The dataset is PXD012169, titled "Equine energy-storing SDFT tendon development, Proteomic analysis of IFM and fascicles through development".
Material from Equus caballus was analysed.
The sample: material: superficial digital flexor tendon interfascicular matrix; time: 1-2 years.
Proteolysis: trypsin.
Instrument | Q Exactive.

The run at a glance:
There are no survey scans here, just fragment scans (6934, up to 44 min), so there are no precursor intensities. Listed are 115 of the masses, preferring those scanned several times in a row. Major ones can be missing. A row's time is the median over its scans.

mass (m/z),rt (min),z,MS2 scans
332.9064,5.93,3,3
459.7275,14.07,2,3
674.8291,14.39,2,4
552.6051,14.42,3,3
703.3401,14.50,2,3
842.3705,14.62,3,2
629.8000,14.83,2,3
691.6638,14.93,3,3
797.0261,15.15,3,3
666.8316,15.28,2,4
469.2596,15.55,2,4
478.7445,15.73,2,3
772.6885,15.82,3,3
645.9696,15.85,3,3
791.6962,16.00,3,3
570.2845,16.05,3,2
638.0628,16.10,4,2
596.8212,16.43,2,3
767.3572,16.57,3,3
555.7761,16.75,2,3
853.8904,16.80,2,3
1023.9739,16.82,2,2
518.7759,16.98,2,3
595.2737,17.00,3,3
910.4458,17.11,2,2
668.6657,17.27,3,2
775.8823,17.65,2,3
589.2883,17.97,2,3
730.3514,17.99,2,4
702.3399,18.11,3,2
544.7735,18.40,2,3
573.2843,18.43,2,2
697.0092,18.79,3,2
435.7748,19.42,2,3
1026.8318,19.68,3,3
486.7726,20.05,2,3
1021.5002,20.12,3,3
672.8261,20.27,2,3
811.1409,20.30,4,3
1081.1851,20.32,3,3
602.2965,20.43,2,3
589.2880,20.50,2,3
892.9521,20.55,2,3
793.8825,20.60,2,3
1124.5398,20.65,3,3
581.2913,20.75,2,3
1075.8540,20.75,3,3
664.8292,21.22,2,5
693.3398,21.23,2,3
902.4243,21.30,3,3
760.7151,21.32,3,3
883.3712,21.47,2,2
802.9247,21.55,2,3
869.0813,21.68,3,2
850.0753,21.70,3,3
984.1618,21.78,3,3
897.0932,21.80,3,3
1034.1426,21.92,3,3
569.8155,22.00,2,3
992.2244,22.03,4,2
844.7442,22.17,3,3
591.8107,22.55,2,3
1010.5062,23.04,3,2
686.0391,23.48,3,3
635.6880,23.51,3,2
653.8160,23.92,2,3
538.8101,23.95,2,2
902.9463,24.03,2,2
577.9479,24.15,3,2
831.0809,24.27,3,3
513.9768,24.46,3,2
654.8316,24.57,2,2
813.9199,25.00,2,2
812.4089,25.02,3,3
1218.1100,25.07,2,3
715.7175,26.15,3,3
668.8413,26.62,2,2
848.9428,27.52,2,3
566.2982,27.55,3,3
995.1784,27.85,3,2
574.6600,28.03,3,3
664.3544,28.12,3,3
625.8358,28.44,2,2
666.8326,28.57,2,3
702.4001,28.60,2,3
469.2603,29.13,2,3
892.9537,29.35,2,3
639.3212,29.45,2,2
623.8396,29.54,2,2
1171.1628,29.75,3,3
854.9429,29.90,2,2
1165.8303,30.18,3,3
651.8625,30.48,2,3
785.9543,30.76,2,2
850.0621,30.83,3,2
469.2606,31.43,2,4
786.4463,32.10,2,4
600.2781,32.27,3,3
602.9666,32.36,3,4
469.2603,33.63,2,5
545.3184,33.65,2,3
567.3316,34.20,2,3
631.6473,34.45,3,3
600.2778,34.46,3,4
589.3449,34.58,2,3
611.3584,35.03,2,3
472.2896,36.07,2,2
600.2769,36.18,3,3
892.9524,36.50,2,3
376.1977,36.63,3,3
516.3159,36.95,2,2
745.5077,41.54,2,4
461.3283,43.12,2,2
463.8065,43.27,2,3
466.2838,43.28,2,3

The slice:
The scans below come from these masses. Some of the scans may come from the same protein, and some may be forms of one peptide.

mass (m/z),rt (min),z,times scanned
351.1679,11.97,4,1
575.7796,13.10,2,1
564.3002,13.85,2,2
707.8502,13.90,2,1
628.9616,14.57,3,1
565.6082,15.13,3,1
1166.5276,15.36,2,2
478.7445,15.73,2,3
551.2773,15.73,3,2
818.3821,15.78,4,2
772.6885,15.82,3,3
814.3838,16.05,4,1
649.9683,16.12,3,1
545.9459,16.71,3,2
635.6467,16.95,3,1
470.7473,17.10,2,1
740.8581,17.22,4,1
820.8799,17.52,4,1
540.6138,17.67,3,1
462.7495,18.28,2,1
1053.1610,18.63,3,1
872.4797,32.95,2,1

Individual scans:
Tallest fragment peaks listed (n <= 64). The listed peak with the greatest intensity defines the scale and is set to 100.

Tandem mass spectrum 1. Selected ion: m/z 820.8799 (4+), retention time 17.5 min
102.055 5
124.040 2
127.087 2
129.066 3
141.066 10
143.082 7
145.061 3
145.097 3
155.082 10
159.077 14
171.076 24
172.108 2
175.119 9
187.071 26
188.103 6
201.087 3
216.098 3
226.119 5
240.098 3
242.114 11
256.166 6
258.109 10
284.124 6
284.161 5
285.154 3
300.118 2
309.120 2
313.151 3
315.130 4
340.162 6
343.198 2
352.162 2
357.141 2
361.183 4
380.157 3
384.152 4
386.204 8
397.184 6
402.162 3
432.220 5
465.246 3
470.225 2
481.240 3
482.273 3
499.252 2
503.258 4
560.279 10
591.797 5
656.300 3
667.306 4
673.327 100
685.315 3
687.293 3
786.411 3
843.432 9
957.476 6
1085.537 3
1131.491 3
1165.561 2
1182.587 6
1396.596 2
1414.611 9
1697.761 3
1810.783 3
Assignments: 175.119 = y1, 361.183 = y3, 432.220 = y4, 503.258 = y5, 560.279 = y6, 673.327 = y7, 786.411 = y8, 843.432 = y9, 957.476 = y10, 1085.537 = y12, 1182.587 = y13, 591.797 = y13(2+), 187.071 = b2, 258.109 = b3, 315.130 = b4, 402.162 = b5, 685.315 = b8, 656.300 = y7-NH3, 1165.561 = y13-NH3, 240.098 = b3-H2O, 384.152 = b5-H2O, 667.306 = b8-H2O, 159.077 = a2, 127.087 = internal-PG-CO, 129.066 = internal-AG, 143.082 = internal-AA, 145.061 = internal-GS, 155.082 = internal-PG, 171.076 = internal-P[+15.9949]G, 201.087 = internal-EA, 216.098 = internal-AGS, 226.119 = internal-PGA, 242.114 = internal-P[+15.9949]GA, 284.124 = internal-GEP, 284.161 = internal-P[+15.9949]GI, 285.154 = internal-NGL, 300.118 = internal-P[+15.9949]GE, 313.151 = internal-P[+15.9949]GAA, 340.162 = internal-PGAN, 386.204 = internal-AKGE, 397.184 = internal-PGANG, 102.055 = imm(E)
Best hit: GEAGSP[+15.9949]GIP[+15.9949]GAKGEDGKDGSP[+15.9949]GEPGANGLP[+15.9949]GAAGER
Posterior probability: 40%
Other possibilities: none of these (confidence 60%)
Source protein: Collagen type III alpha 1 chain (COL3A1, A0A9L0T3T3), if the peptide is right

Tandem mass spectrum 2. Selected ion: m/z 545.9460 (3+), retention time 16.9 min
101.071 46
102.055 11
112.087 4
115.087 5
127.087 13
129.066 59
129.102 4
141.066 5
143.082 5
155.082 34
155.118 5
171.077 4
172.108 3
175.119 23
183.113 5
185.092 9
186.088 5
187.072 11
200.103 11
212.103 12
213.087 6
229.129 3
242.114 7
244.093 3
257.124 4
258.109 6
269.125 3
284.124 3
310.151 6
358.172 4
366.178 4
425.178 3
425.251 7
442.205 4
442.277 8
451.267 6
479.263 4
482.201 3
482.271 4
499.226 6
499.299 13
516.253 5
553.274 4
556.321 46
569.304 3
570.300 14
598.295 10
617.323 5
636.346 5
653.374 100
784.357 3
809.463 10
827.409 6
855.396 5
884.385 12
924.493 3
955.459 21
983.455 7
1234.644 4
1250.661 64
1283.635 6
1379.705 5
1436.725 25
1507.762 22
Assignments: 175.119 = y1, 442.277 = y4, 499.299 = y5, 556.321 = y6, 653.374 = y7, 809.463 = y9, 924.493 = y10, 1250.661 = y13, 1379.705 = y14, 1436.725 = y15, 1507.762 = y16, 129.066 = b2, 200.103 = b3, 257.124 = b4, 884.385 = b10, 983.455 = b11, 425.251 = y4-NH3, 482.271 = y5-NH3, 636.346 = y7-NH3, 617.323 = y13-NH3(2+), 101.071 = a2, 172.108 = a3, 229.129 = a4, 955.459 = a11, 115.087 = internal-AA-CO, 127.087 = internal-PG-CO, 143.082 = internal-AA, 155.082 = internal-PG, 171.077 = internal-P[+15.9949]G, 187.072 = internal-GE, 212.103 = internal-PGG, 258.109 = internal-AGE, 269.125 = internal-GGPG, 366.178 = internal-PGGPG, 442.205 = internal-P[+15.9949]GRD, 479.263 = internal-PGGPGI, 499.226 = internal-P[+15.9949]GRDG, 598.295 = internal-P[+15.9949]GRDGV, 102.055 = imm(E), 112.087 = imm(R-NH3)
Best hit: GAAGEP[+15.9949]GRDGVPGGPGIR
Posterior probability: 75%
Other possibilities: none of these (confidence 25%)
Source protein: Collagen type III alpha 1 chain (COL3A1, A0A9L0T3T3), if the peptide is right

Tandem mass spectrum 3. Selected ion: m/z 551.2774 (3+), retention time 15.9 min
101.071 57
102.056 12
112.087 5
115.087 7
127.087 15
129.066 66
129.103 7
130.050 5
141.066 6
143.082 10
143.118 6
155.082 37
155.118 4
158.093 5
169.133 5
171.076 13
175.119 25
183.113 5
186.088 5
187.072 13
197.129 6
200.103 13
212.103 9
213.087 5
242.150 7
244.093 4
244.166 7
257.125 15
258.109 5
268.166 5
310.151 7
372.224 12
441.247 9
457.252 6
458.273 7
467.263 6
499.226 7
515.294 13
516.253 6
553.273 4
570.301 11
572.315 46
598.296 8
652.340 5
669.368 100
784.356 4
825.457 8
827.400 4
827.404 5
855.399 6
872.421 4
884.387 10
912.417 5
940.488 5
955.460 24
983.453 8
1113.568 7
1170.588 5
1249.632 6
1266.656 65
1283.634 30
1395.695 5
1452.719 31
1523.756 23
Assignments: 175.119 = y1, 458.273 = y4, 515.294 = y5, 572.315 = y6, 669.368 = y7, 825.457 = y9, 940.488 = y10, 1266.656 = y13, 1395.695 = y14, 1452.719 = y15, 1523.756 = y16, 129.066 = b2, 200.103 = b3, 257.125 = b4, 884.387 = b10, 983.453 = b11, 158.093 = y1-NH3, 441.247 = y4-NH3, 652.340 = y7-NH3, 1249.632 = y13-NH3, 101.071 = a2, 955.460 = a11, 115.087 = internal-AA-CO, 127.087 = internal-PG-CO, 143.082 = internal-AA, 155.082 = internal-PG, 169.133 = internal-VP-CO, 171.076 = internal-P[+15.9949]G, 187.072 = internal-GE, 197.129 = internal-VP, 212.103 = internal-PGG, 258.109 = internal-AGE, 499.226 = internal-P[+15.9949]GRDG, 598.296 = internal-P[+15.9949]GRDGV, 102.056 = imm(E), 112.087 = imm(R-NH3)
Best hit: GAAGEP[+15.9949]GRDGVPGGP[+15.9949]GIR
Posterior probability: 70%
Other possibilities: none of these (confidence 30%)
Source protein: Collagen type III alpha 1 chain (COL3A1, A0A9L0T3T3), if the peptide is right

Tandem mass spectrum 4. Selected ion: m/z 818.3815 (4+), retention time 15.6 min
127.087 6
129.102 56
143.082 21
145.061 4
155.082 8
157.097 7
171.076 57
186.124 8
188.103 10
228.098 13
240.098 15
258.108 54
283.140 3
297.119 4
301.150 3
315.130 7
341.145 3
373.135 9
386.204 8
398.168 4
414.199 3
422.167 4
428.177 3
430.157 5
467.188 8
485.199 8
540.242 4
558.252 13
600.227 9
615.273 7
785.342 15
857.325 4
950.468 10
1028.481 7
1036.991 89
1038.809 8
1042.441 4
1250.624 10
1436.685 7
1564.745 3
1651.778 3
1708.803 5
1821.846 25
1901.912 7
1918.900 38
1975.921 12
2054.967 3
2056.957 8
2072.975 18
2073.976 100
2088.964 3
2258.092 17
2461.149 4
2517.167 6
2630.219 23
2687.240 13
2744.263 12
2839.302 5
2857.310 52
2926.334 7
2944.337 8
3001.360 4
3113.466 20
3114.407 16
Assignments: 950.468 = y10, 1250.624 = y13, 1436.685 = y15, 1564.745 = y16, 1651.778 = y17, 1708.803 = y18, 1821.846 = y19, 1918.900 = y20, 1975.921 = y21, 2072.975 = y22, 1036.991 = y22(2+), 2258.092 = y24, 2517.167 = y27, 2630.219 = y28, 2687.240 = y29, 2744.263 = y30, 2857.310 = y31, 2944.337 = y32, 3001.360 = y33, 3114.407 = y34, 1038.809 = y34(3+), 157.097 = b2, 414.199 = b5, 2054.967 = y22-H2O, 1028.481 = y22-NH3(2+), 2839.302 = y31-H2O, 2926.334 = y32-H2O, 129.102 = a2, 386.204 = a5, 127.087 = internal-PG-CO, 143.082 = internal-P[+15.9949]G-CO, 145.061 = internal-GS, 155.082 = internal-PG, 171.076 = internal-P[+15.9949]G, 186.124 = internal-GK, 228.098 = internal-P[+15.9949]GG, 240.098 = internal-P[+15.9949]GS-H2O, 258.108 = internal-P[+15.9949]GS, 297.119 = internal-QGE-H2O, 301.150 = internal-DGK, 315.130 = internal-QGE, 341.145 = internal-P[+15.9949]GGP[+15.9949], 373.135 = internal-P[+15.9949]GSD, 398.168 = internal-P[+15.9949]GGP[+15.9949]G, 428.177 = internal-P[+15.9949]GSP[+15.9949]G, 430.157 = internal-P[+15.9949]GSDG, 485.199 = internal-P[+15.9949]GSP[+15.9949]GG, 540.242 = internal-PP[+15.9949]GSQG, 558.252 = internal-P[+15.9949]GSDGK
Best hit: GVP[+15.9949]GSP[+15.9949]GGP[+15.9949]GSDGKPGPP[+15.9949]GSQGESGRP[+15.9949]GPP[+15.9949]GPSGPR
Posterior probability: 45%
Other possibilities: GVP[+15.9949]GSP[+15.9949]GGP[+15.9949]GSDGKP[+15.9949]GPPGSQGESGRP[+15.9949]GPP[+15.9949]GPSGPR (confidence 10%); none of these (confidence 45%)
Source protein: Collagen type III alpha 1 chain (COL3A1, A0A9L0T3T3), if the peptide is right

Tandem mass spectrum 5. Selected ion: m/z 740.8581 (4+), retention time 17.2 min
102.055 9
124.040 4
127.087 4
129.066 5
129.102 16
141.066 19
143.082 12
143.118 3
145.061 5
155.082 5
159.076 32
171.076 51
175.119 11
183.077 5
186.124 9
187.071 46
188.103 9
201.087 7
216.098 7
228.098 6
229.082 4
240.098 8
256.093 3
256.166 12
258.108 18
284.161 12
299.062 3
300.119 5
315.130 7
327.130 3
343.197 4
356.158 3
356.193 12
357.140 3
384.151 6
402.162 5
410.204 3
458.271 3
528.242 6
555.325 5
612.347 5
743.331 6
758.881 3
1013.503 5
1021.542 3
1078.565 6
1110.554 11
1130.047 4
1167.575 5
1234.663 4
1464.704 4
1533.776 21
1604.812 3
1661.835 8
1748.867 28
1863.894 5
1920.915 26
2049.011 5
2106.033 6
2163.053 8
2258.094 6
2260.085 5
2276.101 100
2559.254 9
Assignments: 175.119 = y1, 458.271 = y4, 555.325 = y5, 612.347 = y6, 1021.542 = y11, 1078.565 = y12, 1234.663 = y13, 1533.776 = y16, 1604.812 = y17, 1661.835 = y18, 1748.867 = y19, 1863.894 = y20, 1920.915 = y21, 2049.011 = y22, 2106.033 = y23, 2163.053 = y24, 2276.101 = y25, 2559.254 = y28, 187.071 = b2, 258.108 = b3, 315.130 = b4, 402.162 = b5, 758.881 = y16-NH3(2+), 2258.094 = y25-H2O, 1130.047 = y25-NH3(2+), 240.098 = b3-H2O, 384.151 = b5-H2O, 159.076 = a2, 127.087 = internal-GP-CO, 129.066 = internal-AG, 143.082 = internal-AA, 145.061 = internal-GS, 155.082 = internal-GP, 171.076 = internal-P[+15.9949]G, 183.077 = internal-EA-H2O, 186.124 = internal-GK, 201.087 = internal-EA, 216.098 = internal-AGS, 228.098 = internal-P[+15.9949]GG, 284.161 = internal-P[+15.9949]GI, 300.119 = internal-P[+15.9949]GE, 356.193 = internal-P[+15.9949]GGK, 410.204 = internal-PP[+15.9949]GAA, 528.242 = internal-P[+15.9949]GGKGD, 102.055 = imm(E)
Best hit: GEAGSP[+15.9949]GIP[+15.9949]GGKGDSGAP[+15.9949]GERGPP[+15.9949]GAAGPP[+15.9949]GLR
Posterior probability: 65%
Other possibilities: none of these (confidence 35%)
Source protein: Collagen type III alpha 1 chain (COL3A1, A0A9L0T3T3), if the peptide is right

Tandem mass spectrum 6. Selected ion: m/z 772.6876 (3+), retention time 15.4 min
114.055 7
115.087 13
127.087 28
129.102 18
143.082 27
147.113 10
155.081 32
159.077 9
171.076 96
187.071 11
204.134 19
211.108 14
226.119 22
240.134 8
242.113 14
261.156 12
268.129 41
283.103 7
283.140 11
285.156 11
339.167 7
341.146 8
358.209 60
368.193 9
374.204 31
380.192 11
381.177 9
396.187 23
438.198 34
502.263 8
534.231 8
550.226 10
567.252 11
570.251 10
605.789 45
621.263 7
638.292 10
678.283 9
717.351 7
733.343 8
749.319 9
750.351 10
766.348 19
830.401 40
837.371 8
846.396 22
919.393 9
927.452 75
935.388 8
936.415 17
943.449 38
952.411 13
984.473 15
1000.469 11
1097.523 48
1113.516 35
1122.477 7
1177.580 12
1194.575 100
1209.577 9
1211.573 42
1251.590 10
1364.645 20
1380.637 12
Assignments: 147.113 = y1, 204.134 = y2, 261.156 = y3, 358.209 = y4, 502.263 = y6, 717.351 = y9, 830.401 = y10, 927.452 = y11, 984.473 = y12, 1097.523 = y13, 1194.575 = y14, 1251.590 = y15, 1364.645 = y16, 187.071 = b2, 952.411 = b11, 1122.477 = b13, 129.102 = y1-H2O, 1000.469 = y24-NH3(2+), 621.263 = b7-H2O, 935.388 = b11-NH3, 159.077 = a2, 242.113 = internal-GAP[+15.9949], 268.129 = internal-P[+15.9949]GP, 283.140 = internal-GPQ, 339.167 = internal-AP[+15.9949]GP, 381.177 = internal-P[+15.9949]GPP[+15.9949], 396.187 = internal-P[+15.9949]GPQ, 438.198 = internal-P[+15.9949]GPP[+15.9949]G, 567.252 = internal-P[+15.9949]GPQGN
Best hit: GEP[+15.9949]GPQGNAGAP[+15.9949]GPP[+15.9949]GPP[+15.9949]GASGSPGGK
Posterior probability: 40%
Other possibilities: GEPGP[+15.9949]QGNAGAP[+15.9949]GPP[+15.9949]GPP[+15.9949]GASGSPGGK (confidence 25%); none of these (confidence 35%)
Source protein: Collagen type III alpha 1 chain (COL3A1, A0A9L0T3T3), if the peptide is right

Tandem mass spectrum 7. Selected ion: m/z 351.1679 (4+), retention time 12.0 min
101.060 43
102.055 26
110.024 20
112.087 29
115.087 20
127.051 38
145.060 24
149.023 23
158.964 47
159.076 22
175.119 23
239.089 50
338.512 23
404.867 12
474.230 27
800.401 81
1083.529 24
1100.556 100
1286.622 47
Assignments: 175.119 = y1, 474.230 = y4, 800.401 = y7, 338.512 = y9(3+), 1100.556 = y10, 1286.622 = y12, 1083.529 = y10-NH3, 145.060 = a2, 102.055 = imm(E), 112.087 = imm(R-NH3)
Best hit: DGESGRP[+15.9949]GRP[+15.9949]GER
Posterior probability: 70%
Other possibilities: none of these (confidence 30%)
Source protein: Collagen type III alpha 1 chain (COL3A1, A0A9L0T3T3), if the peptide is right

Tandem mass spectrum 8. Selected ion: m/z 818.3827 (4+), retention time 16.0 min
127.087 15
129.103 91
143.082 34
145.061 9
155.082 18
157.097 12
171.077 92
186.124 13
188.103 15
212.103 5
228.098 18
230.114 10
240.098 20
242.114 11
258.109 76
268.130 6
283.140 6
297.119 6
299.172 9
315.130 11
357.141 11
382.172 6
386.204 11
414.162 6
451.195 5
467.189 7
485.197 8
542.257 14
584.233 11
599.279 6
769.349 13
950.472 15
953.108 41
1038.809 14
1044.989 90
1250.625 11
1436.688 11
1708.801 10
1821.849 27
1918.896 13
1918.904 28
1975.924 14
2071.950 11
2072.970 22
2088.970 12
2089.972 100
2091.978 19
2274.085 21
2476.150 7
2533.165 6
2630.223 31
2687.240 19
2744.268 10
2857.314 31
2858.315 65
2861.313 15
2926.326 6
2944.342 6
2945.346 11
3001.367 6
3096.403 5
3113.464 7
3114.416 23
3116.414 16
Assignments: 950.472 = y10, 1250.625 = y13, 1436.688 = y15, 1708.801 = y18, 1821.849 = y19, 1918.896 = y20, 1975.924 = y21, 2088.970 = y22, 1044.989 = y22(2+), 2274.085 = y24, 2476.150 = y26, 2533.165 = y27, 2630.223 = y28, 2687.240 = y29, 2744.268 = y30, 2857.314 = y31, 953.108 = y31(3+), 2944.342 = y32, 3001.367 = y33, 3114.416 = y34, 1038.809 = y34(3+), 157.097 = b2, 3096.403 = b35, 2071.950 = y22-NH3, 2926.326 = y32-H2O, 129.103 = a2, 127.087 = internal-GP-CO, 143.082 = internal-P[+15.9949]G-CO, 145.061 = internal-GS, 155.082 = internal-GP, 171.077 = internal-P[+15.9949]G, 186.124 = internal-GK, 212.103 = internal-GGP, 228.098 = internal-P[+15.9949]GG, 240.098 = internal-P[+15.9949]GS-H2O, 242.114 = internal-PGS, 258.109 = internal-P[+15.9949]GS, 268.130 = internal-P[+15.9949]GP, 297.119 = internal-QGE-H2O, 299.172 = internal-GKP[+15.9949], 315.130 = internal-QGE, 357.141 = internal-PGSD, 382.172 = internal-P[+15.9949]GGPG, 414.162 = internal-PGSDG, 485.197 = internal-P[+15.9949]GSP[+15.9949]GG, 542.257 = internal-PGSDGK, 2072.970 = y22-NH3+i, 2858.315 = y31+i, 2945.346 = y32+i
Best hit: GVP[+15.9949]GSP[+15.9949]GGPGSDGKP[+15.9949]GPP[+15.9949]GSQGESGRP[+15.9949]GPP[+15.9949]GPSGPR
Posterior probability: 35%
Other possibilities: GVP[+15.9949]GSPGGP[+15.9949]GSDGKP[+15.9949]GPP[+15.9949]GSQGESGRP[+15.9949]GPP[+15.9949]GPSGPR (confidence 10%); GVPGSP[+15.9949]GGP[+15.9949]GSDGKP[+15.9949]GPP[+15.9949]GSQGESGRP[+15.9949]GPP[+15.9949]GPSGPR (confidence 5%); none of these (confidence 50%)
Source protein: Collagen type III alpha 1 chain (COL3A1, A0A9L0T3T3), if the peptide is right

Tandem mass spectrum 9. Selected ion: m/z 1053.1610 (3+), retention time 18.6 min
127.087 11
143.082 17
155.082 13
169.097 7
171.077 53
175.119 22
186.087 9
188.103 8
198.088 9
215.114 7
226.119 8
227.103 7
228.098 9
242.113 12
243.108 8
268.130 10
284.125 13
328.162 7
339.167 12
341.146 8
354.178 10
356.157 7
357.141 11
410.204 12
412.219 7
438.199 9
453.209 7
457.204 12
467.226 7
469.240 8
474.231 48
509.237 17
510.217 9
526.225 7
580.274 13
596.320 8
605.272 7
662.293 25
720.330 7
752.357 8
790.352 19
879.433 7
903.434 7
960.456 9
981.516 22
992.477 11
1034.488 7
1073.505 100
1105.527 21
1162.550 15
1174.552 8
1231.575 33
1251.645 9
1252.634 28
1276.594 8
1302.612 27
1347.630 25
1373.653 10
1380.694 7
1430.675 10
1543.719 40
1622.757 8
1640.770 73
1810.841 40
Assignments: 175.119 = y1, 474.231 = y4, 605.272 = y5, 662.293 = y6, 790.352 = y7, 903.434 = y8, 960.456 = y9, 1073.505 = y10, 1174.552 = y11, 1231.575 = y12, 1302.612 = y13, 1373.653 = y14, 1430.675 = y15, 1543.719 = y16, 1640.770 = y17, 1810.841 = y19, 186.087 = b3, 243.108 = b4, 356.157 = b5, 526.225 = b7, 1276.594 = b16, 1347.630 = b17, 457.204 = y4-NH3, 1622.757 = y17-H2O, 215.114 = a4, 328.162 = a5, 127.087 = internal-GP-CO, 143.082 = internal-AA, 155.082 = internal-GP, 169.097 = internal-PA, 171.077 = internal-GP[+15.9949], 226.119 = internal-GPA, 227.103 = internal-P[+15.9949]P[+15.9949], 242.113 = internal-AGP[+15.9949], 268.130 = internal-P[+15.9949]GP, 284.125 = internal-GP[+15.9949]P[+15.9949], 339.167 = internal-AP[+15.9949]GP, 341.146 = internal-GP[+15.9949]P[+15.9949]G, 410.204 = internal-PAGAP[+15.9949], 412.219 = internal-P[+15.9949]GLQ, 438.199 = internal-P[+15.9949]GPP[+15.9949]G, 467.226 = internal-PAGAP[+15.9949]G, 469.240 = internal-PEGGK, 509.237 = internal-P[+15.9949]GPP[+15.9949]GA, 510.217 = internal-P[+15.9949]P[+15.9949]GPE
Best hit: GGAGP[+15.9949]P[+15.9949]GPEGGKGPAGAP[+15.9949]GPP[+15.9949]GAAGTP[+15.9949]GLQGMP[+15.9949]GER
Posterior probability: 60%
Other possibilities: none of these (confidence 40%)
Source protein: Collagen type III alpha 1 chain (COL3A1, A0A9L0T3T3), if the peptide is right

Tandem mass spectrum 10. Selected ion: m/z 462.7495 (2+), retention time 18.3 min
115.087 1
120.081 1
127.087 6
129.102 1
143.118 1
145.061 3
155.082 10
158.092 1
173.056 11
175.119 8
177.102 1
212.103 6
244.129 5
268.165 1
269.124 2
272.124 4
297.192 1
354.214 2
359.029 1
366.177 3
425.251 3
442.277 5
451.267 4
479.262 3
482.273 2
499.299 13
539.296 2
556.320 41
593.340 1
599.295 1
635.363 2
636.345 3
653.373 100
Assignments: 175.119 = y1, 442.277 = y4, 499.299 = y5, 556.320 = y6, 653.373 = y7, 173.056 = b2, 272.124 = b3, 158.092 = y1-NH3, 425.251 = y4-NH3, 482.273 = y5-NH3, 539.296 = y6-NH3, 636.345 = y7-NH3, 145.061 = a2, 244.129 = a3, 127.087 = internal-PG-CO, 155.082 = internal-PG, 212.103 = internal-PGG, 268.165 = internal-PGI, 269.124 = internal-GGPG, 366.177 = internal-PGGPG, 479.262 = internal-PGGPGI
Best hit: DGVPGGPGIR
Posterior probability: 99%
Source protein: Collagen type III alpha 1 chain (COL3A1, A0A9L0T3T3)

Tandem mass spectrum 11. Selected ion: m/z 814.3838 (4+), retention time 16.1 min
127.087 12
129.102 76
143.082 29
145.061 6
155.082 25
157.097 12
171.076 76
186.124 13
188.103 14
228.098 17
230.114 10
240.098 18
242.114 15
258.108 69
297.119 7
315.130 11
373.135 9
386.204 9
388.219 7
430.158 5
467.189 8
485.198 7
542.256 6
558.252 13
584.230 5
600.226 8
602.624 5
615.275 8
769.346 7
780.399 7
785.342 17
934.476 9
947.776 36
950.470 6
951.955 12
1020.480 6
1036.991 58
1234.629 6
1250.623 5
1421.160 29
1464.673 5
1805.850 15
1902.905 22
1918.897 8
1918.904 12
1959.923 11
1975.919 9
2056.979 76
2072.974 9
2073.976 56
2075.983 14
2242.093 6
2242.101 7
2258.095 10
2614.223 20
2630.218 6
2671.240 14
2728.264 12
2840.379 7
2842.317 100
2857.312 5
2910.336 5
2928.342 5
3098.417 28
Assignments: 780.399 = y8, 950.470 = y10, 1250.623 = y13, 1805.850 = y19, 602.624 = y19(3+), 1902.905 = y20, 951.955 = y20(2+), 1959.923 = y21, 2072.974 = y22, 1036.991 = y22(2+), 2258.095 = y24, 2614.223 = y28, 2671.240 = y29, 2728.264 = y30, 1421.160 = y31(2+), 947.776 = y31(3+), 2928.342 = y32, 1464.673 = y32(2+), 3098.417 = y34, 157.097 = b2, 2910.336 = b33, 129.102 = a2, 228.098 = internal-P[+15.9949]GG, 240.098 = internal-P[+15.9949]GS-H2O, 242.114 = internal-PGS, 258.108 = internal-P[+15.9949]GS, 297.119 = internal-QGE-H2O, 315.130 = internal-QGE, 485.198 = internal-P[+15.9949]GSP[+15.9949]GG, 542.256 = internal-PGSDGK
Best hit: GVP[+15.9949]GSP[+15.9949]GGPGSDGKP[+15.9949]GPPGSQGESGRP[+15.9949]GPPGPSGP[+15.9949]R
Posterior probability: 20%
Other possibilities: GVP[+15.9949]GSPGGP[+15.9949]GSDGKP[+15.9949]GPPGSQGESGRP[+15.9949]GPPGPSGP[+15.9949]R (confidence 10%); none of these (confidence 70%)
Source protein: Collagen type III alpha 1 chain (COL3A1, A0A9L0T3T3), if the peptide is right

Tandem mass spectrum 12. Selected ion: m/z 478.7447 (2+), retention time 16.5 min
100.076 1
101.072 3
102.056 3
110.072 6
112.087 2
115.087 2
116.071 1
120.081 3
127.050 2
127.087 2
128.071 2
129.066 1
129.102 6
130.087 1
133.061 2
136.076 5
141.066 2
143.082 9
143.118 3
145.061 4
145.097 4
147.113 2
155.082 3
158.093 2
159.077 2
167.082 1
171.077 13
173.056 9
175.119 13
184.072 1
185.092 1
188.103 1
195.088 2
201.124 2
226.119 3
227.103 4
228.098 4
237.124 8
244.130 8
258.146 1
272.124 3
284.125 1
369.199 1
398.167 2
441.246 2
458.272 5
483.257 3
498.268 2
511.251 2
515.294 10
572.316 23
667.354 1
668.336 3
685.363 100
Relative to scan 10, the neutral mass is about 31.99 Da heavier. Shared peaks include that scan's b2, b3 and y1. Moved by the same mass: that scan's y7 to 685.363.
Assignments: 175.119 = y1, 458.272 = y4, 515.294 = y5, 572.316 = y6, 685.363 = y7, 173.056 = b2, 272.124 = b3, 158.093 = y1-NH3, 441.246 = y4-NH3, 498.268 = y5-NH3, 668.336 = y7-NH3, 145.061 = a2, 244.130 = a3, 143.082 = internal-P[+15.9949]G-CO, 171.077 = internal-P[+15.9949]G, 228.098 = internal-P[+15.9949]GG, 398.167 = internal-P[+15.9949]GGP[+15.9949]G, 511.251 = internal-P[+15.9949]GGP[+15.9949]GI, 112.087 = imm(R-NH3)
Best hit: DGVP[+15.9949]GGP[+15.9949]GIR
Posterior probability: 75%
Other possibilities: none of these (confidence 25%)
Source protein: Collagen type III alpha 1 chain (COL3A1, A0A9L0T3T3), if the peptide is right

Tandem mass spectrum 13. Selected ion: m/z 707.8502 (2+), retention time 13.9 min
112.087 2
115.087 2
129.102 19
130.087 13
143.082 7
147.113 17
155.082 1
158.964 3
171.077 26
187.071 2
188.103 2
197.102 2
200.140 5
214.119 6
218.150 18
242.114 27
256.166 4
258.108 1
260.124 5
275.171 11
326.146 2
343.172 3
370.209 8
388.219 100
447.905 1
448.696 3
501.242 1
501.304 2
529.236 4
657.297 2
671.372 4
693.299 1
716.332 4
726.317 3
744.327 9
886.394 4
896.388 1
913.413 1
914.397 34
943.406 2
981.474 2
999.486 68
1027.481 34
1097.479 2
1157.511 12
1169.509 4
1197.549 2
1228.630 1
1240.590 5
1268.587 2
Assignments: 147.113 = y1, 218.150 = y2, 275.171 = y3, 388.219 = y4, 501.304 = y5, 671.372 = y7, 1228.630 = y13, 187.071 = b2, 343.172 = b3, 529.236 = b5, 657.297 = b7, 744.327 = b8, 914.397 = b10, 1027.481 = b11, 1197.549 = b13, 1268.587 = b14, 129.102 = y1-H2O, 130.087 = y1-NH3, 200.140 = y2-H2O, 370.209 = y4-H2O, 326.146 = b3-NH3, 726.317 = b8-H2O, 896.388 = b10-H2O, 448.696 = b10-H2O(2+), 501.242 = a5, 716.332 = a8, 999.486 = a11, 1240.590 = a14, 143.082 = internal-P[+15.9949]G-CO, 171.077 = internal-P[+15.9949]G, 242.114 = internal-P[+15.9949]GA, 258.108 = internal-GEA, 112.087 = imm(R-NH3)
Best hit: GERGEAGSP[+15.9949]GIP[+15.9949]GAK
Posterior probability: 75%
Other possibilities: none of these (confidence 25%)
Source protein: Collagen type III alpha 1 chain (COL3A1, A0A9L0T3T3), if the peptide is right

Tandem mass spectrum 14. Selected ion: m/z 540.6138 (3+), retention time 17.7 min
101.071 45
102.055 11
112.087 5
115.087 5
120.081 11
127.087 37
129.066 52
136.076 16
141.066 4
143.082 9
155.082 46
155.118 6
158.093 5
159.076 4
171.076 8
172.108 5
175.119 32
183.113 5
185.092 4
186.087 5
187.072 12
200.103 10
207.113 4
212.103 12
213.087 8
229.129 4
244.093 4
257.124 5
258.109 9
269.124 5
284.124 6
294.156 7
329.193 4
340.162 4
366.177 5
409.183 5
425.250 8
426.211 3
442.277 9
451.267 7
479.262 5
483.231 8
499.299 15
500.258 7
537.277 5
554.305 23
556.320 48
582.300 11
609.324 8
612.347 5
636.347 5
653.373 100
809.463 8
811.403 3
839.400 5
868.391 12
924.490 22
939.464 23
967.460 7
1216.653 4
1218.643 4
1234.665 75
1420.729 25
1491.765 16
Relative to scan 10, this peptide measures about 695.34 Da heavier. Recurring here: that scan's y1, y4, y5, y6 and y7. Moved by the same mass: scan 10's b2 to 868.391 (b10 here), b3 to 967.460 (b11 here).
Assignments: 175.119 = y1, 442.277 = y4, 499.299 = y5, 556.320 = y6, 653.373 = y7, 809.463 = y9, 924.490 = y10, 1234.665 = y13, 1420.729 = y15, 1491.765 = y16, 129.066 = b2, 200.103 = b3, 257.124 = b4, 868.391 = b10, 967.460 = b11, 158.093 = y1-NH3, 425.250 = y4-NH3, 636.347 = y7-NH3, 1216.653 = y13-H2O, 609.324 = y13-NH3(2+), 340.162 = b8-NH3(2+), 101.071 = a2, 172.108 = a3, 229.129 = a4, 939.464 = a11, 115.087 = internal-AA-CO, 127.087 = internal-PG-CO, 143.082 = internal-AA, 155.082 = internal-PG, 159.076 = internal-GE-CO, 187.072 = internal-GE, 212.103 = internal-PGG, 258.109 = internal-AGE, 269.124 = internal-GGPG, 284.124 = internal-GEP, 366.177 = internal-PGGPG, 426.211 = internal-PGRD, 479.262 = internal-PGGPGI, 483.231 = internal-PGRDG, 582.300 = internal-PGRDGV, 102.055 = imm(E), 112.087 = imm(R-NH3)
Best hit: GAAGEPGRDGVPGGPGIR
Posterior probability: 99%
Source protein: Collagen type III alpha 1 chain (COL3A1, A0A9L0T3T3)

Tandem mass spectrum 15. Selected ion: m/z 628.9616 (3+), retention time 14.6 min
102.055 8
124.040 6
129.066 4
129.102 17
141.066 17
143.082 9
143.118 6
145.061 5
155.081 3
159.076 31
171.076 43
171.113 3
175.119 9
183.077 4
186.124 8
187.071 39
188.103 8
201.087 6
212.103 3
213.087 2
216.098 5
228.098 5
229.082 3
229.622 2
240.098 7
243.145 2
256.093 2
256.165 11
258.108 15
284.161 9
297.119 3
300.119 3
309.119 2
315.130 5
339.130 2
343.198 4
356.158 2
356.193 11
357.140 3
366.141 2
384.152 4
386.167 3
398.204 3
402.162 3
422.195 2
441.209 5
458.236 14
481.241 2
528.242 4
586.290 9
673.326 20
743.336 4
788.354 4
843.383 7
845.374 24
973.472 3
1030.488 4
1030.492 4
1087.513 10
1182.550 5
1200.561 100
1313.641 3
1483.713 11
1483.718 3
Assignments: 175.119 = y1, 458.236 = y4, 229.622 = y4(2+), 586.290 = y6, 673.326 = y7, 788.354 = y8, 845.374 = y9, 973.472 = y10, 1030.492 = y11, 1087.513 = y12, 1200.561 = y13, 1313.641 = y14, 1483.713 = y16, 187.071 = b2, 258.108 = b3, 315.130 = b4, 402.162 = b5, 441.209 = y4-NH3, 386.167 = y8-NH3(2+), 1182.550 = y13-H2O, 240.098 = b3-H2O, 297.119 = b4-H2O, 384.152 = b5-H2O, 159.076 = a2, 129.066 = internal-AG, 143.082 = internal-P[+15.9949]G-CO, 143.118 = internal-GI-CO, 145.061 = internal-GS, 155.081 = internal-PG, 171.076 = internal-P[+15.9949]G, 171.113 = internal-GI, 183.077 = internal-EA-H2O, 186.124 = internal-GK, 201.087 = internal-EA, 216.098 = internal-AGS, 228.098 = internal-P[+15.9949]GG, 243.145 = internal-GGK, 284.161 = internal-P[+15.9949]GI, 356.193 = internal-P[+15.9949]GGK, 528.242 = internal-P[+15.9949]GGKGD, 102.055 = imm(E)
Best hit: GEAGSP[+15.9949]GIP[+15.9949]GGKGDSGAPGER
Posterior probability: 75%
Other possibilities: none of these (confidence 25%)
Source protein: Collagen type III alpha 1 chain (COL3A1, A0A9L0T3T3), if the peptide is right

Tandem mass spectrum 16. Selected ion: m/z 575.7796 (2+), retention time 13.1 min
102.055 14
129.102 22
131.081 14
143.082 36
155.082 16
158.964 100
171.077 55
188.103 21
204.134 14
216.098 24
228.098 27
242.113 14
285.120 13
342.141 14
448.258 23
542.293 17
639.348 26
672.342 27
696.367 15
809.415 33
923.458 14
Assignments: 204.134 = y2, 542.293 = y6, 639.348 = y7, 696.367 = y8, 809.415 = y9, 923.458 = y11, 228.098 = b3, 285.120 = b4, 342.141 = b5, 129.102 = y1-H2O
Best hit: GGP[+15.9949]GGP[+15.9949]GPP[+15.9949]GPAGK
Posterior probability: 65%
Other possibilities: none of these (confidence 35%)
Source protein: Collagen type III alpha 1 chain (COL3A1, A0A9L0T3T3), if the peptide is right

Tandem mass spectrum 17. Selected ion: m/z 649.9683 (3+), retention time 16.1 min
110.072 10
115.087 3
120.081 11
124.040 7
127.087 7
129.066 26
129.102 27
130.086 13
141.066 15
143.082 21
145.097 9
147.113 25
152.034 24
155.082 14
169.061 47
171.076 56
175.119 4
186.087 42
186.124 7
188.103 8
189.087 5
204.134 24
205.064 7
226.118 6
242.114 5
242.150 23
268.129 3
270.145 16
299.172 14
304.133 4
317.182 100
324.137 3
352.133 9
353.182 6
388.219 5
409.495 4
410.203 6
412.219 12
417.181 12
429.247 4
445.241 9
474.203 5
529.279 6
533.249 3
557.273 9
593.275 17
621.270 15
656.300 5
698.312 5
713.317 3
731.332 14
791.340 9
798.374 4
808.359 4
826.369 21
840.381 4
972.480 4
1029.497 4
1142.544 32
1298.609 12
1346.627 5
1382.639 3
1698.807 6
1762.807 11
Assignments: 147.113 = y1, 204.134 = y2, 317.182 = y3, 388.219 = y4, 445.241 = y5, 731.332 = y8, 972.480 = y10, 1029.497 = y11, 1142.544 = y12, 1346.627 = y14, 1762.807 = y18, 186.087 = b2, 129.102 = y1-H2O, 130.086 = y1-NH3, 186.124 = y2-H2O, 299.172 = y3-H2O, 656.300 = y7-H2O, 713.317 = y8-H2O, 1698.807 = y18-CH4SO, 169.061 = b2-NH3, 129.066 = internal-GA, 143.082 = internal-P[+15.9949]G-CO, 171.076 = internal-P[+15.9949]G, 205.064 = internal-M[+15.9949]G, 242.114 = internal-QP[+15.9949], 242.150 = internal-P[+15.9949]K, 270.145 = internal-P[+15.9949]GV, 304.133 = internal-GVM[+15.9949], 352.133 = internal-M[+15.9949]GF, 412.219 = internal-P[+15.9949]GP[+15.9949]K, 417.181 = internal-P[+15.9949]GVM[+15.9949], 474.203 = internal-P[+15.9949]GVM[+15.9949]G, 621.270 = internal-P[+15.9949]GVM[+15.9949]GF, 120.081 = imm(F)
Best hit: GQP[+15.9949]GVM[+15.9949]GFP[+15.9949]GP[+15.9949]KGNDGAP[+15.9949]GK
Posterior probability: 70%
Other possibilities: none of these (confidence 30%)
Source protein: Collagen type III alpha 1 chain (COL3A1, A0A9L0T3T3), if the peptide is right

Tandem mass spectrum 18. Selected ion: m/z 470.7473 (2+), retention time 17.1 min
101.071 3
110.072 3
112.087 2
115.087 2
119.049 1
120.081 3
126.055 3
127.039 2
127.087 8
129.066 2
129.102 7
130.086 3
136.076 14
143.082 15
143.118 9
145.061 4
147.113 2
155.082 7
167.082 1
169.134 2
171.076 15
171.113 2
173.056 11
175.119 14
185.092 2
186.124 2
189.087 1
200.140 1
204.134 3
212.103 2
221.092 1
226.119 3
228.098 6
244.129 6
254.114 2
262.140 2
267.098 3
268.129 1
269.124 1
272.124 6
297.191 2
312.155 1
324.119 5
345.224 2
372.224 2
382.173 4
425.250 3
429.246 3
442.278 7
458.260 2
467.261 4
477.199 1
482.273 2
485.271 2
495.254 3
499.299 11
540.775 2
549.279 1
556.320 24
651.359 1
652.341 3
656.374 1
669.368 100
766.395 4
Compared with scan 10, this peptide measures about 16.00 Da heavier. The peaks in common include scan 10's b2, b3, y1, y4, y5 and y6. Moved by the same mass: that scan's y7 to 669.368.
Assignments: 175.119 = y1, 345.224 = y3, 442.278 = y4, 499.299 = y5, 556.320 = y6, 669.368 = y7, 173.056 = b2, 272.124 = b3, 425.250 = y4-NH3, 482.273 = y5-NH3, 652.341 = y7-NH3, 254.114 = b3-H2O, 145.061 = a2, 244.129 = a3, 127.087 = internal-GP-CO, 143.082 = internal-P[+15.9949]G-CO, 143.118 = internal-GI-CO, 155.082 = internal-GP, 171.076 = internal-P[+15.9949]G, 171.113 = internal-GI, 212.103 = internal-GGP, 228.098 = internal-P[+15.9949]GG, 269.124 = internal-GGPG, 382.173 = internal-P[+15.9949]GGPG, 495.254 = internal-P[+15.9949]GGPGI, 112.087 = imm(R-NH3)
Best hit: DGVP[+15.9949]GGPGIR
Posterior probability: 90%
Source protein: Collagen type III alpha 1 chain (COL3A1, A0A9L0T3T3)

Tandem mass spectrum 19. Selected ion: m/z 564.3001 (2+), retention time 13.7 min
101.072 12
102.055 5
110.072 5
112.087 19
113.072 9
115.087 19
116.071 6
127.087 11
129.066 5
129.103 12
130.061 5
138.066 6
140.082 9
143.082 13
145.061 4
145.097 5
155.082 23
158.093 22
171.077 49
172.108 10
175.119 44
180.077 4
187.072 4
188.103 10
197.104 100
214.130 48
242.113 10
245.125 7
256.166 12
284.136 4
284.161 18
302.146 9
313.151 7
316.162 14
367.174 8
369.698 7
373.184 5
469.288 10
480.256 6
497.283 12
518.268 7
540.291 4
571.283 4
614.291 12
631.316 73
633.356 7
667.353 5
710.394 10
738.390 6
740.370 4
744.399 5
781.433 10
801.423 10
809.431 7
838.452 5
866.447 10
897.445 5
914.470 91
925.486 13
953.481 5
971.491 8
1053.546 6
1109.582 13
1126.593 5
Assignments: 175.119 = y1, 518.268 = y6, 631.316 = y7, 316.162 = y7(2+), 744.399 = y8, 801.423 = y9, 914.470 = y10, 214.130 = b2, 497.283 = b5, 667.353 = b7, 738.390 = b8, 369.698 = b8(2+), 809.431 = b9, 866.447 = b10, 953.481 = b11, 158.093 = y1-NH3, 245.125 = y2-NH3, 302.146 = y3-NH3, 373.184 = y4-NH3, 614.291 = y7-NH3, 897.445 = y10-NH3, 1053.546 = y11-NH3, 197.104 = b2-NH3, 367.174 = b4-NH3, 480.256 = b5-NH3, 469.288 = a5, 710.394 = a8, 781.433 = a9, 838.452 = a10, 925.486 = a11, 101.072 = internal-GA-CO, 115.087 = internal-AA-CO, 129.066 = internal-GA, 143.082 = internal-AA, 145.061 = internal-GS, 171.077 = internal-P[+15.9949]G, 242.113 = internal-P[+15.9949]GA, 284.161 = internal-P[+15.9949]GL, 313.151 = internal-P[+15.9949]GAA, 112.087 = imm(R-NH3)
Best hit: GRP[+15.9949]GLP[+15.9949]GAAGSR
Posterior probability: 90%
Source protein: Collagen type III alpha 1 chain (COL3A1, A0A9L0T3T3)

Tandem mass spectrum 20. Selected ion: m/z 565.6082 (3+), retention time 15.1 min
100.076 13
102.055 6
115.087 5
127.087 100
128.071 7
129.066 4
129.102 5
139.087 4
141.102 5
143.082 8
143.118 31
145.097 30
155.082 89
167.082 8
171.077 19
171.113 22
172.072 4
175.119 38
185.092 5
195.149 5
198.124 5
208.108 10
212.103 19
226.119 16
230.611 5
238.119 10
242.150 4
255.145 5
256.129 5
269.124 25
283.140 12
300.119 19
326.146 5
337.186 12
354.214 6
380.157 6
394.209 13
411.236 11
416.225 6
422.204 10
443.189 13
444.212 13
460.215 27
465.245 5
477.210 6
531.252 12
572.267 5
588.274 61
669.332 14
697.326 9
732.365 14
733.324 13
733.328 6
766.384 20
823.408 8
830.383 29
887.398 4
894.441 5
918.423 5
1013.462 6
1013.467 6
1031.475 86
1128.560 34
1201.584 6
Assignments: no assignments
Best hit: none found

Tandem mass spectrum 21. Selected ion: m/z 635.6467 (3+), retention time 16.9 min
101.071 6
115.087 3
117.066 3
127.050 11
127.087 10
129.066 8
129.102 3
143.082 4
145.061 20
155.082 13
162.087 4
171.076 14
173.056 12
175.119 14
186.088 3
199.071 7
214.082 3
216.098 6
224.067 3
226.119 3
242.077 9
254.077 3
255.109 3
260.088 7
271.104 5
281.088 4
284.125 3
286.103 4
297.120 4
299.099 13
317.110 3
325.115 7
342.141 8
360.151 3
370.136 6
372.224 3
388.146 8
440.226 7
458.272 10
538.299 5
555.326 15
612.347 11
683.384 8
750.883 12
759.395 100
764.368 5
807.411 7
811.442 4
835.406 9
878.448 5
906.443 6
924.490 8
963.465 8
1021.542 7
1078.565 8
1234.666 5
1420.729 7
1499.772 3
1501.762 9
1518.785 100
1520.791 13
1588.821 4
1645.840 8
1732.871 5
Assignments: 175.119 = y1, 458.272 = y4, 555.326 = y5, 612.347 = y6, 683.384 = y7, 811.442 = y9, 924.490 = y10, 1021.542 = y11, 1078.565 = y12, 1234.666 = y13, 1420.729 = y15, 759.395 = y16(2+), 1588.821 = y17, 1645.840 = y18, 1732.871 = y19, 173.056 = b2, 260.088 = b3, 317.110 = b4, 388.146 = b5, 538.299 = y5-NH3, 1499.772 = y16-H2O, 750.883 = y16-NH3(2+), 242.077 = b3-H2O, 299.099 = b4-H2O, 370.136 = b5-H2O, 145.061 = a2, 360.151 = a5, 101.071 = internal-GA-CO, 115.087 = internal-AA-CO, 127.087 = internal-PG-CO, 129.066 = internal-GA, 143.082 = internal-AA, 155.082 = internal-PG, 171.076 = internal-P[+15.9949]G, 216.098 = internal-SGA, 226.119 = internal-GAP, 284.125 = internal-PGE, 440.226 = internal-PGER
Best hit: GDSGAPGERGPP[+15.9949]GAAGPP[+15.9949]GLR
Posterior probability: 75%
Other possibilities: none of these (confidence 25%)
Source protein: Collagen type III alpha 1 chain (COL3A1, A0A9L0T3T3), if the peptide is right

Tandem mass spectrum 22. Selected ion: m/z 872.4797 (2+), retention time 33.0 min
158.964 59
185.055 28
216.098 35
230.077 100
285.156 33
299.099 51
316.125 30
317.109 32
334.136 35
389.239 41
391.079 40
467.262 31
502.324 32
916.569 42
Assignments: 389.239 = y3, 502.324 = y4, 916.569 = y8, 230.077 = b2, 317.109 = b3, 299.099 = b3-H2O, 216.098 = internal-SQ, 285.156 = internal-VNA
Best hit: DNSQVNAVTVLTLLEK
Posterior probability: 90%
Source protein: Caveolae associated protein 2 (CAVIN2, A0A9L0RPJ3)

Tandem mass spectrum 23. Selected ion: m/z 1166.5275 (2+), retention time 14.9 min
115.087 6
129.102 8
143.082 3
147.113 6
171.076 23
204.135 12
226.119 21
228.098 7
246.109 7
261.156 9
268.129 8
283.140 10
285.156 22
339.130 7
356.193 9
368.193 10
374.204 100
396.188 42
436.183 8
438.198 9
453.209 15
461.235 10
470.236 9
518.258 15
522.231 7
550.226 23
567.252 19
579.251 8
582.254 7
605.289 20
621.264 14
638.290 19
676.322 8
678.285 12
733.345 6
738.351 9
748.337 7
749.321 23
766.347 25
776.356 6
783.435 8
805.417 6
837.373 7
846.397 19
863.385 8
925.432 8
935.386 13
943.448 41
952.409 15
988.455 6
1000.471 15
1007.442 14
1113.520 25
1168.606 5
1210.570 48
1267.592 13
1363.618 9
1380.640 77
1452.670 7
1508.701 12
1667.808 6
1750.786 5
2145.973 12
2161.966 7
Assignments: 147.113 = y1, 204.135 = y2, 261.156 = y3, 374.204 = y4, 461.235 = y5, 518.258 = y6, 605.289 = y7, 676.322 = y8, 733.345 = y9, 846.397 = y10, 943.448 = y11, 1000.471 = y12, 1113.520 = y13, 1210.570 = y14, 1267.592 = y15, 1380.640 = y16, 1508.701 = y18, 1750.786 = y21, 988.455 = y23(2+), 2145.973 = y25, 582.254 = b6, 952.409 = b11, 129.102 = y1-H2O, 356.193 = y4-H2O, 925.432 = y11-H2O, 1363.618 = y16-NH3, 339.130 = b4-H2O, 436.183 = b5-H2O, 621.264 = b7-H2O, 935.386 = b11-NH3, 143.082 = internal-P[+15.9949]G-CO, 171.076 = internal-P[+15.9949]G, 226.119 = internal-PQ, 228.098 = internal-P[+15.9949]GG, 268.129 = internal-P[+15.9949]GP, 283.140 = internal-GPQ, 396.188 = internal-P[+15.9949]GPQ, 438.198 = internal-P[+15.9949]GPP[+15.9949]G, 453.209 = internal-P[+15.9949]GPQG, 567.252 = internal-P[+15.9949]GPQGN
Best hit: GEP[+15.9949]GPQGNAGAP[+15.9949]GPP[+15.9949]GPP[+15.9949]GASGSP[+15.9949]GGK
Posterior probability: 70%
Other possibilities: none of these (confidence 30%)
Source protein: Collagen type III alpha 1 chain (COL3A1, A0A9L0T3T3), if the peptide is right

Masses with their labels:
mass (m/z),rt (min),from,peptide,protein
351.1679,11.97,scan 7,DGESGRP[+15.9949]GRP[+15.9949]GER (uncertain),"COL3A1, if the peptide is right"
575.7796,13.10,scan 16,GGP[+15.9949]GGP[+15.9949]GPP[+15.9949]GPAGK (uncertain),"COL3A1, if the peptide is right"
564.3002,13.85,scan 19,GRP[+15.9949]GLP[+15.9949]GAAGSR,COL3A1
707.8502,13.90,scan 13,GERGEAGSP[+15.9949]GIP[+15.9949]GAK (uncertain),"COL3A1, if the peptide is right"
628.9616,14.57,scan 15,GEAGSP[+15.9949]GIP[+15.9949]GGKGDSGAPGER (uncertain),"COL3A1, if the peptide is right"
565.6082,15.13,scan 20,not assigned,-
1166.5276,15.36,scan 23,GEP[+15.9949]GPQGNAGAP[+15.9949]GPP[+15.9949]GPP[+15.9949]GASGSP[+15.9949]GGK (uncertain),"COL3A1, if the peptide is right"
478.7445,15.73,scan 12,DGVP[+15.9949]GGP[+15.9949]GIR (uncertain),"COL3A1, if the peptide is right"
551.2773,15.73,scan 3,GAAGEP[+15.9949]GRDGVPGGP[+15.9949]GIR (uncertain),"COL3A1, if the peptide is right"
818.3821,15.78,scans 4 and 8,GVP[+15.9949]GSP[+15.9949]GGP[+15.9949]GSDGKPGPP[+15.9949]GSQGESGRP[+15.9949]GPP[+15.9949]GPSGPR (only a guess),"COL3A1, if the peptide is right"
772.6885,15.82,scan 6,GEP[+15.9949]GPQGNAGAP[+15.9949]GPP[+15.9949]GPP[+15.9949]GASGSPGGK (only a guess),"COL3A1, if the peptide is right"
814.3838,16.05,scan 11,GVP[+15.9949]GSP[+15.9949]GGPGSDGKP[+15.9949]GPPGSQGESGRP[+15.9949]GPPGPSGP[+15.9949]R (only a guess),"COL3A1, if the peptide is right"
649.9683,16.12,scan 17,GQP[+15.9949]GVM[+15.9949]GFP[+15.9949]GP[+15.9949]KGNDGAP[+15.9949]GK (uncertain),"COL3A1, if the peptide is right"
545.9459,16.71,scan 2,GAAGEP[+15.9949]GRDGVPGGPGIR (uncertain),"COL3A1, if the peptide is right"
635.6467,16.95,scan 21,GDSGAPGERGPP[+15.9949]GAAGPP[+15.9949]GLR (uncertain),"COL3A1, if the peptide is right"
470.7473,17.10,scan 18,DGVP[+15.9949]GGPGIR,COL3A1
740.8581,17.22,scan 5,GEAGSP[+15.9949]GIP[+15.9949]GGKGDSGAP[+15.9949]GERGPP[+15.9949]GAAGPP[+15.9949]GLR (uncertain),"COL3A1, if the peptide is right"
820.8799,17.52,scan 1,GEAGSP[+15.9949]GIP[+15.9949]GAKGEDGKDGSP[+15.9949]GEPGANGLP[+15.9949]GAAGER (only a guess),"COL3A1, if the peptide is right"
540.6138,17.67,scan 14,GAAGEPGRDGVPGGPGIR,COL3A1
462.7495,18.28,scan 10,DGVPGGPGIR,COL3A1
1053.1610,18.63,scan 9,GGAGP[+15.9949]P[+15.9949]GPEGGKGPAGAP[+15.9949]GPP[+15.9949]GAAGTP[+15.9949]GLQGMP[+15.9949]GER (uncertain),"COL3A1, if the peptide is right"
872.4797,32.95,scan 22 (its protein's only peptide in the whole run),DNSQVNAVTVLTLLEK,CAVIN2 (rests on one peptide)

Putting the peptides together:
- Scans 10, 14, 18 and 19: 3 peptides of Collagen type III alpha 1 chain (COL3A1, A0A9L0T3T3). These scans cover residues 306-317 and 516-533 of its 1463 residues. Scans 1, 2, 3, 4, 5, 6, 7, 8, 9, 11, 12, 13, 15, 16, 17, 21 and 23 may belong here too.